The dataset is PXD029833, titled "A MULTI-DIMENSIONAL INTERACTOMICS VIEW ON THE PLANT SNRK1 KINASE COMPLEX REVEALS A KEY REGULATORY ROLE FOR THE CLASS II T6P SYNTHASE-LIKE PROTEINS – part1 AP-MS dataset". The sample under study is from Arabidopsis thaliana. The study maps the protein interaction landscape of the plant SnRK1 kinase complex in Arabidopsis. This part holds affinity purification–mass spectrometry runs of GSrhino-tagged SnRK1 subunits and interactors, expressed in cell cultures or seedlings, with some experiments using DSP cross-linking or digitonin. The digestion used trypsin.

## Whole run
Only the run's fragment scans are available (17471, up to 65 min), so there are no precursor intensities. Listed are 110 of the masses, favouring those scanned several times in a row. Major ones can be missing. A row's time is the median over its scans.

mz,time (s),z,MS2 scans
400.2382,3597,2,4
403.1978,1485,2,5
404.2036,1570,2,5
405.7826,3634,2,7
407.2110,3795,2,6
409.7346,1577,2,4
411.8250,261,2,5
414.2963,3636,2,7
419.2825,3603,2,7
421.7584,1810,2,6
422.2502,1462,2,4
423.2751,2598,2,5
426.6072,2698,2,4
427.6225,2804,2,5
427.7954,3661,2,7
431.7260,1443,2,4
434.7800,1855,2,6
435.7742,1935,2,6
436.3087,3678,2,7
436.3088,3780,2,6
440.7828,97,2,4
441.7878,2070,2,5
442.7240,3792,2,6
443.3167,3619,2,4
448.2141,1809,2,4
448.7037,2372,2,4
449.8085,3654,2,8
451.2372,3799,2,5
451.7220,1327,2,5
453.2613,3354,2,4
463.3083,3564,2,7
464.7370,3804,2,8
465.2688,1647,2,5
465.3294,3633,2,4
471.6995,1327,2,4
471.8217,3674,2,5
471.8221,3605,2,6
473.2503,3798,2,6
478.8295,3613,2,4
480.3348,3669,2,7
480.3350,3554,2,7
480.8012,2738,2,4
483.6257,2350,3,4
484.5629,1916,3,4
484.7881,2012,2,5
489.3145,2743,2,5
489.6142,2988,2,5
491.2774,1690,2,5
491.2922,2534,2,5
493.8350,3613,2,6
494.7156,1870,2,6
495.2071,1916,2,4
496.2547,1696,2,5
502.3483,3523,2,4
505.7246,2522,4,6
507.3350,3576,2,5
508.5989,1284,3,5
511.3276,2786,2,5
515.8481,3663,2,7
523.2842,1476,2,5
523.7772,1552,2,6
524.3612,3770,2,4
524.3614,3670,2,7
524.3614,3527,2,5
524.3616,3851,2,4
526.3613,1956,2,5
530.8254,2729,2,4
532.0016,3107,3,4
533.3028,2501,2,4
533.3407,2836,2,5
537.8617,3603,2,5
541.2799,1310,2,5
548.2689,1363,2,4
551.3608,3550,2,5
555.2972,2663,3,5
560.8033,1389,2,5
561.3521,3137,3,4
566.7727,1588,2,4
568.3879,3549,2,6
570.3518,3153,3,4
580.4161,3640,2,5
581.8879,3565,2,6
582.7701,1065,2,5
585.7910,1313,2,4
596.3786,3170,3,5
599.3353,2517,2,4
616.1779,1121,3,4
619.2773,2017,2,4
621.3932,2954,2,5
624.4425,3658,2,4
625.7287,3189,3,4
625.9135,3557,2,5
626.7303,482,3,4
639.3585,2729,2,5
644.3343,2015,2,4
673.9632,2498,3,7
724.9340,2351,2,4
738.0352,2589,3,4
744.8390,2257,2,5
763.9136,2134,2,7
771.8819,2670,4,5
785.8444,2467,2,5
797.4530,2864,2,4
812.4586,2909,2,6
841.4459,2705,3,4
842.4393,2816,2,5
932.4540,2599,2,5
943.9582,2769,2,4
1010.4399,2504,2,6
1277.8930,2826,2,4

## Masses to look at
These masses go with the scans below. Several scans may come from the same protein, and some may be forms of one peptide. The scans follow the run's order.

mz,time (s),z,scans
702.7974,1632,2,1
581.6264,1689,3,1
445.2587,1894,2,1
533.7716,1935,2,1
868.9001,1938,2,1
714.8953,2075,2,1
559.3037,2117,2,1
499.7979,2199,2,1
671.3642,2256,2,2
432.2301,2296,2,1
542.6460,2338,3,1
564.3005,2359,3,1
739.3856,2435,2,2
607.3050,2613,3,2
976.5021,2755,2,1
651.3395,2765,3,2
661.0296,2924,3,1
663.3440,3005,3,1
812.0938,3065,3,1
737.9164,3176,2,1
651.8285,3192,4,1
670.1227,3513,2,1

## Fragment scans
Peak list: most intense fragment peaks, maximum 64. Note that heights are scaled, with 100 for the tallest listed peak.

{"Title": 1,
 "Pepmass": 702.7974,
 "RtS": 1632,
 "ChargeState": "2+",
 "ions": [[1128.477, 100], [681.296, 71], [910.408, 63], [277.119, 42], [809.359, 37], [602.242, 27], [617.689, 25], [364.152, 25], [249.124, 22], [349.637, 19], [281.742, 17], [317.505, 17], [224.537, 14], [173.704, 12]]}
Peptide matches:
1. FESMTQGMGSSSR [90%]
From: Protein TONNEAU 1a (TON1A, Q9FQ25)
Fragment matches:
  681.296 y7
  809.359 y8 +Q
  910.408 y9 +T
  1128.477 y11 +SM
  277.119 b2 +FE
  364.152 b3 +S
  249.124 a2

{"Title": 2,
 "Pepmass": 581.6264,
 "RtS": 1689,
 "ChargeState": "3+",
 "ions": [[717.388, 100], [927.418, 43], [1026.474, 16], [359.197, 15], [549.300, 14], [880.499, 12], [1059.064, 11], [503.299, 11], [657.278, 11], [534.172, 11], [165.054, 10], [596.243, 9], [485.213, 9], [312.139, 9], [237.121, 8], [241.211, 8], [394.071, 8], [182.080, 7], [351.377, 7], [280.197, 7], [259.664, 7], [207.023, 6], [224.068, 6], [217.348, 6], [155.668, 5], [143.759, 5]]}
Peptide matches:
1. SSVTTHDQAVPASLSSR [60%]
From: Protein OXIDATIVE STRESS 3 LIKE 5 (O3L5, Q9SV19), if the peptide is right
Fragment matches:
  549.300 y5
  717.388 y7 +PA
  359.197 y7 2+
  927.418 b9
  1026.474 b10 +V

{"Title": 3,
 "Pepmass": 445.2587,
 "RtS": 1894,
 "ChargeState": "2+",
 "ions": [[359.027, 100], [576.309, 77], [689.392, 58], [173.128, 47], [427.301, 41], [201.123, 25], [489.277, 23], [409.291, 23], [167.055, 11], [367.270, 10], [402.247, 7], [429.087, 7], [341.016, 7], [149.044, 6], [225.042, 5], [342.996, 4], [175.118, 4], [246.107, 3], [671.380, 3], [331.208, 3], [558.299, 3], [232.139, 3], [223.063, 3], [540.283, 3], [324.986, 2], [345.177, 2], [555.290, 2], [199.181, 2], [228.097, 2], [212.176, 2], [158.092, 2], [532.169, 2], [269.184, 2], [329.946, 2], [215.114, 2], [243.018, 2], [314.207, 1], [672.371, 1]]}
Peptide matches:
1. SLISSAVGR [99%]
From: Small ribosomal subunit protein mS33 (C24_LOCUS24522, A0A5S9YBM0)
Fragment matches:
  175.118 y1 +R
  232.139 y2 +G
  331.208 y3 +V
  402.247 y4 +A
  489.277 y5 +S
  576.309 y6 +S
  689.392 y7 +I
  201.123 b2 +SL
  314.207 b3 +I
  158.092 y1-NH3
  215.114 y2-NH3
  558.299 y6-H2O
  671.380 y7-H2O
  672.371 y7-NH3
  173.128 a2
  228.097 internal SSA-H2O
  246.107 internal SSA
  345.177 internal SSAV

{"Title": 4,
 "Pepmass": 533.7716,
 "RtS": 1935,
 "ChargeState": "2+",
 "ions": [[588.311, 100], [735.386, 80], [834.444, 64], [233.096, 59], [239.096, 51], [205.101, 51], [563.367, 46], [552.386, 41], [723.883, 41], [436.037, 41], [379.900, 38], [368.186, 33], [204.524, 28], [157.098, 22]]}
Peptide matches:
1. TMVFPTNTR [90%]
From: Anthranilate synthase alpha subunit 2, chloroplastic (ASA2, P32069)
Fragment matches:
  588.311 y5
  735.386 y6 +F
  368.186 y6 2+
  834.444 y7 +V
  233.096 b2 +TM
  205.101 a2

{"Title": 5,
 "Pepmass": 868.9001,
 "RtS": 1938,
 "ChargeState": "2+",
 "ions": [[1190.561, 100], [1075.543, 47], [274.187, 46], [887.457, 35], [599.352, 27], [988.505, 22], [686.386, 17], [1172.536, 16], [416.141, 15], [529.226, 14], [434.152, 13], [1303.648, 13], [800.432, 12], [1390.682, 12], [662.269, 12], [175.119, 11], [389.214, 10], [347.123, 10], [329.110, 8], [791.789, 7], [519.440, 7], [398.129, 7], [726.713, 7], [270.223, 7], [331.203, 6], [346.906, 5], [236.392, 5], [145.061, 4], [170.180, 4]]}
Peptide matches:
1. SGSDSIDSTSNSPIDVR [99%]
From: ATP-dependent RNA helicase (C24_LOCUS5143, A0A5S9WRL9)
Fragment matches:
  175.119 y1 +R
  274.187 y2 +V
  389.214 y3 +D
  599.352 y5 +PI
  686.386 y6 +S
  800.432 y7 +N
  887.457 y8 +S
  988.505 y9 +T
  1075.543 y10 +S
  1190.561 y11 +D
  1303.648 y12 +I
  1390.682 y13 +S
  145.061 b2 +SG
  347.123 b4 +SD
  434.152 b5 +S
  662.269 b7 +ID
  1172.536 y11-H2O
  329.110 b4-H2O
  416.141 b5-H2O
  529.226 b6-H2O

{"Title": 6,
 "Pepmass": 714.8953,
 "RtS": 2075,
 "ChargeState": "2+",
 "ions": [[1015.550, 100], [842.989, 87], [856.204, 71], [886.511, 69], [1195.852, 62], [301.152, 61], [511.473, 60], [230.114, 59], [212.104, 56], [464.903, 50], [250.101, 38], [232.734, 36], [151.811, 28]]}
Peptide matches:
1. ASAALENLQLDRK [90%]
From: Protein TONNEAU 1a (TON1A, Q9FQ25)
Fragment matches:
  886.511 y7
  1015.550 y8 +E
  230.114 b3 +ASA
  301.152 b4 +A
  212.104 b3-H2O

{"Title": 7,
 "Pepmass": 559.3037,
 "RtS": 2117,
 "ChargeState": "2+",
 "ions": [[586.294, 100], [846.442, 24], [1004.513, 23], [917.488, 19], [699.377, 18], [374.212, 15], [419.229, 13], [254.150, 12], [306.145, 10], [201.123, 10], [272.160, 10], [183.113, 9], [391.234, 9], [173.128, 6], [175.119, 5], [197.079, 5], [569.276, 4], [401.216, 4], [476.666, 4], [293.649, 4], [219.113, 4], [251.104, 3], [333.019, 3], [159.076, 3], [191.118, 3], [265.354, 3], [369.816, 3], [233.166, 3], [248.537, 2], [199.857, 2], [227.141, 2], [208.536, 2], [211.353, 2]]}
Peptide matches:
1. ISAFIPDQAR [99%]
From: Small ribosomal subunit protein mS23 (Q8LC77)
Fragment matches:
  175.119 y1 +R
  374.212 y3 +QA
  586.294 y5 +PD
  293.649 y5 2+
  699.377 y6 +I
  846.442 y7 +F
  917.488 y8 +A
  1004.513 y9 +S
  201.123 b2 +IS
  272.160 b3 +A
  419.229 b4 +F
  569.276 y5-NH3
  183.113 b2-H2O
  254.150 b3-H2O
  401.216 b4-H2O
  173.128 a2
  391.234 a4
  159.076 internal SA
  191.118 internal AF-CO
  219.113 internal AF
  306.145 internal SAF

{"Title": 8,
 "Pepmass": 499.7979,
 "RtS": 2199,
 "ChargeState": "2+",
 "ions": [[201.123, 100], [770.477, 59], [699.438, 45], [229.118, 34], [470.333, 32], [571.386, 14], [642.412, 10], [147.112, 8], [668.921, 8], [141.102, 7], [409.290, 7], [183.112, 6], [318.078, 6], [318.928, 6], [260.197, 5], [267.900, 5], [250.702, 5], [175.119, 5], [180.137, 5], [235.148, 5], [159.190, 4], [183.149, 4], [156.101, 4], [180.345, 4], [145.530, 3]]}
Peptide matches:
1. DLAGATPLLK [99%]
From: GrpE protein homolog 1, mitochondrial (Mge1, Q9FLP3)
Fragment matches:
  147.112 y1 +K
  260.197 y2 +L
  470.333 y4 +PL
  571.386 y5 +T
  642.412 y6 +A
  699.438 y7 +G
  770.477 y8 +A
  229.118 b2 +DL
  201.123 a2

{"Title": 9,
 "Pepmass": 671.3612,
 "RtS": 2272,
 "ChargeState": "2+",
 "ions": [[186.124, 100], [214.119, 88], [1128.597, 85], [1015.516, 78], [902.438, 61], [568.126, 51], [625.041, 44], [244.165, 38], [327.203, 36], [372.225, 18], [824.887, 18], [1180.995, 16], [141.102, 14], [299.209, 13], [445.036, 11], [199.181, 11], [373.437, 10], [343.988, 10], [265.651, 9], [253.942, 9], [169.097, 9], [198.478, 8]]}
Peptide matches:
1. NVIIEQSWGAPK [90%]
From: Chaperonin CPN60-like 1, mitochondrial (At2g33210, Q8L7B5)
Fragment matches:
  244.165 y2 +PK
  372.225 y4 +GA
  902.438 y8
  1015.516 y9 +I
  1128.597 y10 +I
  214.119 b2 +NV
  327.203 b3 +I
  186.124 a2
  299.209 a3
  141.102 internal AP-CO
  169.097 internal AP

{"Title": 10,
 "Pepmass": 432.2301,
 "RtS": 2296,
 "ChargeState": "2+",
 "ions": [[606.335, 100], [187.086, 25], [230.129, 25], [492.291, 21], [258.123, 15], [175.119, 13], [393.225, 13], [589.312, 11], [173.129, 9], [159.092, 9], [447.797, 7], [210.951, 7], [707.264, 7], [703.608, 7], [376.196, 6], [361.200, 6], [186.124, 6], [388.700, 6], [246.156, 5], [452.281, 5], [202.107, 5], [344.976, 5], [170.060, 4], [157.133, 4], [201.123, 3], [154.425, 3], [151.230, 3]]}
Peptide matches:
1. AWNVFAR [99%]
From: RNA ligase/cyclic nucleotide phosphodiesterase family protein (At5g40190, A0A654G6I9)
Fragment matches:
  175.119 y1 +R
  246.156 y2 +A
  393.225 y3 +F
  492.291 y4 +V
  606.335 y5 +N
  258.123 b2 +AW
  376.196 y3-NH3
  589.312 y5-NH3
  230.129 a2
  159.092 Imm-W

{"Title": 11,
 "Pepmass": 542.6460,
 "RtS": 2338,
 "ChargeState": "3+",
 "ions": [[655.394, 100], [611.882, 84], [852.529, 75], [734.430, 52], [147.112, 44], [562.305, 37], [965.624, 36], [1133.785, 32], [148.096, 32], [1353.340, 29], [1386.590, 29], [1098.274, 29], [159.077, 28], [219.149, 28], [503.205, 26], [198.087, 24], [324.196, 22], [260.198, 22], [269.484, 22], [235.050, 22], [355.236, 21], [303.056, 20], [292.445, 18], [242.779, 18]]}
Peptide matches:
1. GTGTSGSIIPRPEILK [90%]
From: KOW domain-containing protein (C24_LOCUS22979, A0A5S9Y745)
Fragment matches:
  147.112 y1 +K
  260.198 y2 +L
  852.529 y7
  965.624 y8 +I
  611.882 y11 2+ +GSI
  655.394 y12 2+ +S
  734.430 y14 2+ +GT
  159.077 b2 +GT
  198.087 b3-H2O

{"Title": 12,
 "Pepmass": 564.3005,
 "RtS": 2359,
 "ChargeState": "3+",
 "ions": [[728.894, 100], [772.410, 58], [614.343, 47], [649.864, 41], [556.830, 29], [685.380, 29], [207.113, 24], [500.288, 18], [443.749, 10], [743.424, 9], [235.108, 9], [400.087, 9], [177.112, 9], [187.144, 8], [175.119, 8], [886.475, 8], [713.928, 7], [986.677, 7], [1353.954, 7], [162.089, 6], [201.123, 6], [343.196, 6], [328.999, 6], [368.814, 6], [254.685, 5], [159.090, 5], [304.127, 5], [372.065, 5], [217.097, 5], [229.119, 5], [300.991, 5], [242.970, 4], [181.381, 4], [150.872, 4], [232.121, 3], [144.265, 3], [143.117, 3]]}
Peptide matches:
1. FSSAADILAGTSAARPR [99%]
From: 28 kDa heat/acid-stable phosphoprotein-like protein (MUSE7, Q9FNM0)
Fragment matches:
  175.119 y1 +R
  886.475 y9
  443.749 y9 2+
  500.288 y10 2+ +L
  556.830 y11 2+ +I
  614.343 y12 2+ +D
  649.864 y13 2+ +A
  685.380 y14 2+ +A
  728.894 y15 2+ +S
  772.410 y16 2+ +S
  235.108 b2 +FS
  217.097 b2-H2O
  304.127 b3-H2O
  207.113 a2
  201.123 internal DI-CO
  229.119 internal DI
  343.196 internal LAGT

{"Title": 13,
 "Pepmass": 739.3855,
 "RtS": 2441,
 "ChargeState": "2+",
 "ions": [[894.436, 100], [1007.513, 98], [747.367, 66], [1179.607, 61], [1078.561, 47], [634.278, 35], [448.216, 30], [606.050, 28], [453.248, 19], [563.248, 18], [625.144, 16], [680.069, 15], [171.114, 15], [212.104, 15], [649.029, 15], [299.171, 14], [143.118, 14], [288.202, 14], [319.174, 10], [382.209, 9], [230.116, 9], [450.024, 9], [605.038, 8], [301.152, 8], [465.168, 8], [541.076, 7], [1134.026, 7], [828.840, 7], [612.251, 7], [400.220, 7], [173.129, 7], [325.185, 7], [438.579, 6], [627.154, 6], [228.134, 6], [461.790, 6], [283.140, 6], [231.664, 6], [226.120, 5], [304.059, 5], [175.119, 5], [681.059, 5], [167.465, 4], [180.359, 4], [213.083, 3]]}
Peptide matches:
1. AVQTALFLADESGR [99%]
From: Protein OXIDATIVE STRESS 3 LIKE 6 (O3L6, Q945P6)
Fragment matches:
  175.119 y1 +R
  319.174 y3 +SG
  448.216 y4 +E
  563.248 y5 +D
  634.278 y6 +A
  747.367 y7 +L
  894.436 y8 +F
  1007.513 y9 +L
  1078.561 y10 +A
  1179.607 y11 +T
  171.114 b2 +AV
  299.171 b3 +Q
  400.220 b4 +T
  382.209 b4-H2O
  453.248 b5-H2O
  143.118 a2
  212.104 internal QT-H2O
  228.134 internal VQ
  230.116 internal QT
  283.140 internal QTA-H2O
  301.152 internal QTA

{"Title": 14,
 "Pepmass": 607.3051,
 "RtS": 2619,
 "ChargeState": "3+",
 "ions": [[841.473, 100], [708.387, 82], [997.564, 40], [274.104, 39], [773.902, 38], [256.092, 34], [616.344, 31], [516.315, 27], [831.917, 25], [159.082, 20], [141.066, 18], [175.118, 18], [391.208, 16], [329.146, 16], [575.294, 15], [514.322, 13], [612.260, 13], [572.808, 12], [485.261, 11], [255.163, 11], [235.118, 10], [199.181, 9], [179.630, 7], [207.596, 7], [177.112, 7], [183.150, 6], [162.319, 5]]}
Peptide matches:
1. GTDMPSPHGVPIDLLDR [90%]
From: RuvB-like protein 1 (RIN1, Q9FMR9)
Fragment matches:
  175.118 y1 +R
  516.315 y4 +LLD
  841.473 y7 +PID
  997.564 y9 +GV
  616.344 y11 2+ +PH
  708.387 y13 2+ +PS
  773.902 y14 2+ +M
  274.104 b3 +GTD
  141.066 b2-H2O
  256.092 b3-H2O
  235.118 internal PH
  391.208 internal PHGV
  575.294 internal PSPHGV

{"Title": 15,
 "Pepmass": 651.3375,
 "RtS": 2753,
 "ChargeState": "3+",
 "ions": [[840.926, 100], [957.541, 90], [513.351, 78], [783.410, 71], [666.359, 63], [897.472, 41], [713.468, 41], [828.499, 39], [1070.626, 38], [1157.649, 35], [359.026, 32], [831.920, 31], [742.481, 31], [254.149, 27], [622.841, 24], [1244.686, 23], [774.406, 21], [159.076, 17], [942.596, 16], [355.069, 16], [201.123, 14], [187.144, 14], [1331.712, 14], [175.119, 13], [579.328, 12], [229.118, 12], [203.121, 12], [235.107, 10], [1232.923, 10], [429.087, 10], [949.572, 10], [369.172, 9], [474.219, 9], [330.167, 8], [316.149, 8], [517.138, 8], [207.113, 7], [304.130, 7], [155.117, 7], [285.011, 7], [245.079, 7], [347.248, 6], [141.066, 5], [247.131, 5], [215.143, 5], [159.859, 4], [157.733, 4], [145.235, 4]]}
Peptide matches:
1. GTLDSFSSSLEDSLPIKR [99%]
From: Protein OXIDATIVE STRESS 3 LIKE 6 (O3L6, Q945P6)
Fragment matches:
  175.119 y1 +R
  513.351 y4 +PIK
  713.468 y6 +SL
  828.499 y7 +D
  957.541 y8 +E
  1070.626 y9 +L
  1157.649 y10 +S
  579.328 y10 2+
  1244.686 y11 +S
  622.841 y11 2+
  1331.712 y12 +S
  666.359 y12 2+
  783.410 y14 2+ +SF
  840.926 y15 2+ +D
  897.472 y16 2+ +L
  159.076 b2 +GT
  474.219 b5 +LDS
  774.406 y14-H2O 2+
  831.920 y15-H2O 2+
  141.066 b2-H2O
  254.149 b3-H2O
  369.172 b4-H2O
  201.123 internal SL
  207.113 internal SF-CO
  229.118 internal LD
  235.107 internal SF
  316.149 internal LDS
  330.167 internal TLD

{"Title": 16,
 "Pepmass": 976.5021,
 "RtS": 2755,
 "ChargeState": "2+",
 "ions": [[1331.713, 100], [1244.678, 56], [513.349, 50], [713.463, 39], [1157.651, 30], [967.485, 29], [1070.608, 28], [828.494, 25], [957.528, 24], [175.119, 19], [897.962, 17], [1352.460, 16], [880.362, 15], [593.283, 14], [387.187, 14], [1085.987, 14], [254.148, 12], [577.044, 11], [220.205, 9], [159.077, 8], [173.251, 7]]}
The same neutral mass as scan 15, in a different charge state and at about the same time. Recurring here: that scan's y4, y6, y7, y8, y9, y10, y11 and y12.
Peptide matches:
1. GTLDSFSSSLEDSLPIKR [99%]
From: Protein OXIDATIVE STRESS 3 LIKE 6 (O3L6, Q945P6)
Fragment matches:
  175.119 y1 +R
  513.349 y4 +PIK
  713.463 y6 +SL
  828.494 y7 +D
  957.528 y8 +E
  1070.608 y9 +L
  1157.651 y10 +S
  1244.678 y11 +S
  1331.713 y12 +S
  159.077 b2 +GT
  387.187 b4 +LD
  254.148 b3-H2O
  967.485 precursor-H2O 2+

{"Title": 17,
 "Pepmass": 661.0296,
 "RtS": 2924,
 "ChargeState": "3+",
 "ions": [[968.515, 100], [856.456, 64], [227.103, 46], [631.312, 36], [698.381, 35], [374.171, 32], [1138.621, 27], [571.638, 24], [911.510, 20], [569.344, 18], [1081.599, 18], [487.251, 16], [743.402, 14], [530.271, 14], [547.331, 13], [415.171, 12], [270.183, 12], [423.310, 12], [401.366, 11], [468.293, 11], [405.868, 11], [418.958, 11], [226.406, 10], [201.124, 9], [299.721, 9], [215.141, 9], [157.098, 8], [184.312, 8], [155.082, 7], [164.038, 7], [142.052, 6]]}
Peptide matches:
1. VGIPEFLSGIGGGVETHIAK [99%]
From: At5g26800 (At5g26800, Q6IDB8)
Fragment matches:
  468.293 y4
  569.344 y5 +T
  698.381 y6 +E
  911.510 y9 +GGV
  968.515 y10 +G
  1081.599 y11 +I
  1138.621 y12 +G
  743.402 y15 2+ +FLS
  856.456 y17 2+ +PE
  157.098 b2 +VG
  270.183 b3 +I
  201.124 y2-NH3
  227.103 internal PE
  374.171 internal PEF
  487.251 internal IPEF
  631.312 internal PEFLSG

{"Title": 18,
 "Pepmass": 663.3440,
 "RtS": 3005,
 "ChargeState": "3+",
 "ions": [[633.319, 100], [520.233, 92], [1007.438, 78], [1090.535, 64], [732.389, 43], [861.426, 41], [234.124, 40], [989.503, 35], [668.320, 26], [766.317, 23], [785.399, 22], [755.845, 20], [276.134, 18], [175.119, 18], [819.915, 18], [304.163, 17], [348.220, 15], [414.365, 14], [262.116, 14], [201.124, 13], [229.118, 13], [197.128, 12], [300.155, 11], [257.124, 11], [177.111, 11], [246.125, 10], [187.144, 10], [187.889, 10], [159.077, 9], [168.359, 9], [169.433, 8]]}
Peptide matches:
1. ASLDDLAVLTGAEVISEER [99%]
From: Chaperonin CPN60-like 2, mitochondrial (At3g13860, Q93ZM7)
Fragment matches:
  175.119 y1 +R
  304.163 y2 +E
  520.233 y4 +SE
  633.319 y5 +I
  732.389 y6 +V
  861.426 y7 +E
  989.503 y9 +GA
  1090.535 y10 +T
  159.077 b2 +AS
  785.399 b8
  668.320 b7-H2O
  201.124 internal SL
  229.118 internal LD
  300.155 internal DLA

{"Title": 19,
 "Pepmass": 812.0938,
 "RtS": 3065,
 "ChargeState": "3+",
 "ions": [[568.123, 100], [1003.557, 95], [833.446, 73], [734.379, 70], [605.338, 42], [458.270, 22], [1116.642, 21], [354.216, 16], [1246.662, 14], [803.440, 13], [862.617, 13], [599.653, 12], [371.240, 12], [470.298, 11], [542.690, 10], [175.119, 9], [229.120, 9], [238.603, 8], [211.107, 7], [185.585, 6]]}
Peptide matches:
1. DLKLPVN[Deamidated]GYGMEIGLVEFSPVR [90%]
From: RNA ligase/cyclic nucleotide phosphodiesterase family protein (At5g40190, A0A654G6I9)
Fragment matches:
  175.119 y1 +R
  371.240 y3 +PV
  458.270 y4 +S
  605.338 y5 +F
  734.379 y6 +E
  833.446 y7 +V
  1003.557 y9 +GL
  1116.642 y10 +I
  229.120 b2 +DL
  470.298 b4 +KL
  354.216 y3-NH3
  211.107 b2-H2O

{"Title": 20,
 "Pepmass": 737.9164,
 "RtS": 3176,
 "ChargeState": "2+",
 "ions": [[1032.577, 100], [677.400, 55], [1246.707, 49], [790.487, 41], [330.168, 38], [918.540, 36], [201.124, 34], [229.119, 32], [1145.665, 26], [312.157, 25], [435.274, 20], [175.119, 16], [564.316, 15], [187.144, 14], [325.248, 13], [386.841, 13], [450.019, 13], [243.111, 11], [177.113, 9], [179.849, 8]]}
Peptide matches:
1. VETLNQILEFLR [99%]
From: hypothetical protein (AT9943_LOCUS15100, A0A7G2EYH0)
Fragment matches:
  175.119 y1 +R
  435.274 y3 +FL
  564.316 y4 +E
  677.400 y5 +L
  790.487 y6 +I
  918.540 y7 +Q
  1032.577 y8 +N
  1145.665 y9 +L
  1246.707 y10 +T
  229.119 b2 +VE
  330.168 b3 +T
  312.157 b3-H2O
  201.124 a2
  243.111 internal NQ

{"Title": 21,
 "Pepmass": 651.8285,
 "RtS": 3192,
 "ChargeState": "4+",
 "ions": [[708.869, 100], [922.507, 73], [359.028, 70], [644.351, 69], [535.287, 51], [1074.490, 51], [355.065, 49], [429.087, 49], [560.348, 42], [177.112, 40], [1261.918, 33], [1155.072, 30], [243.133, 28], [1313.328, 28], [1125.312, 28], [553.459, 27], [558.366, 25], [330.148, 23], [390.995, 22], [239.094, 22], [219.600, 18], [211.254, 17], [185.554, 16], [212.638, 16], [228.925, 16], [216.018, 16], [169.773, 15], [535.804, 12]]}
Peptide matches:
1. IPHGFYETEIEAFFSQFGTVKR selected as M+1 [90%]
From: AT5g04600/T32M21_200 (T32M21_200, Q9LZ65)
Fragment matches:
  560.348 y5
  922.507 y8 +SQF
  535.287 y9 2+ +F
  644.351 y11 2+ +AF
  708.869 y12 2+ +E
  1074.490 b9

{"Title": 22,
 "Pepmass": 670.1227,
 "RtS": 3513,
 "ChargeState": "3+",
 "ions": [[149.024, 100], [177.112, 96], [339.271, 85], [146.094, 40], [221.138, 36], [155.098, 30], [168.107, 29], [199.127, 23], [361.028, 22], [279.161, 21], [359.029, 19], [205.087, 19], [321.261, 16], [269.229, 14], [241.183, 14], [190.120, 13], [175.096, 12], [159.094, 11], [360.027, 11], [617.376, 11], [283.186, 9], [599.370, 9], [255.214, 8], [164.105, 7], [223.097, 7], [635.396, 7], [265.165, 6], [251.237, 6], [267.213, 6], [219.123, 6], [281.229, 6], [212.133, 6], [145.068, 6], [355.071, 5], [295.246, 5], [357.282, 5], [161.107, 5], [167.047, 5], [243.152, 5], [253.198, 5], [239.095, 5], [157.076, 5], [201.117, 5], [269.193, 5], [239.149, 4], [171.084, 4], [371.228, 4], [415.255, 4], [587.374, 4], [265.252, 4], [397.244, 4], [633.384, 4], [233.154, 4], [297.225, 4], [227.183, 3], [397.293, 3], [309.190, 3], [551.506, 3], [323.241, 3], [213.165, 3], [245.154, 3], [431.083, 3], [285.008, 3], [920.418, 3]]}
Peptide matches: no peptide assigned

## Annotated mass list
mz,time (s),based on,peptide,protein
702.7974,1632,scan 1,FESMTQGMGSSSR,TON1A
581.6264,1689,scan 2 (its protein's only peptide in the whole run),SSVTTHDQAVPASLSSR (uncertain),"O3L5, if the peptide is right (rests on one peptide)"
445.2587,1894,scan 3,SLISSAVGR,Small ribosomal subunit protein mS33 (A0A5S9YBM0)
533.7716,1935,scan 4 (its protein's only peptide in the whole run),TMVFPTNTR,ASA2 (rests on one peptide)
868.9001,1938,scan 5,SGSDSIDSTSNSPIDVR,ATP-dependent RNA helicase (A0A5S9WRL9)
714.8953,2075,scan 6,ASAALENLQLDRK,TON1A
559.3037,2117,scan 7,ISAFIPDQAR,Small ribosomal subunit protein mS23 (Q8LC77)
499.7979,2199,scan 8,DLAGATPLLK,Mge1
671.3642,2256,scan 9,NVIIEQSWGAPK,At2g33210
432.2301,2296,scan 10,AWNVFAR,RNA ligase/cyclic nucleotide phosphodiesterase family protein (A0A654G6I9)
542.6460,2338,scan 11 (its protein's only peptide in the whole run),GTGTSGSIIPRPEILK,KOW domain-containing protein (A0A5S9Y745) (rests on one peptide)
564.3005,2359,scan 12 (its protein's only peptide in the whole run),FSSAADILAGTSAARPR,MUSE7 (rests on one peptide)
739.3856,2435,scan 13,AVQTALFLADESGR,O3L6
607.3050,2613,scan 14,GTDMPSPHGVPIDLLDR,RIN1
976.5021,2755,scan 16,GTLDSFSSSLEDSLPIKR,O3L6
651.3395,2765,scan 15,GTLDSFSSSLEDSLPIKR,O3L6
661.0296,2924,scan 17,VGIPEFLSGIGGGVETHIAK,At5g26800 (Q6IDB8)
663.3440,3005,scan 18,ASLDDLAVLTGAEVISEER,At3g13860
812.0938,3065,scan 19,DLKLPVN[Deamidated]GYGMEIGLVEFSPVR,RNA ligase/cyclic nucleotide phosphodiesterase family protein (A0A654G6I9)
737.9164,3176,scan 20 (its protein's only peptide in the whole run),VETLNQILEFLR,hypothetical protein (A0A7G2EYH0) (rests on one peptide)
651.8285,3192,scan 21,IPHGFYETEIEAFFSQFGTVKR selected as M+1,AT5g04600/T32M21_200 (Q9LZ65)
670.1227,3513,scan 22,unlabelled,-

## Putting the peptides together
- Scans 1 and 6: 2 peptides of Protein TONNEAU 1a (TON1A, Q9FQ25). These scans cover residues 143-155 and 226-238 of its 260 residues.
- Scans 10 and 19: 2 peptides of RNA ligase/cyclic nucleotide phosphodiesterase family protein (At5g40190, A0A654G6I9). These scans cover residues 22-28 and 149-170 of its 183 residues.
- Scans 13, 15 and 16: 2 peptides of Protein OXIDATIVE STRESS 3 LIKE 6 (O3L6, Q945P6). These scans cover residues 29-42 and 92-109 of its 245 residues.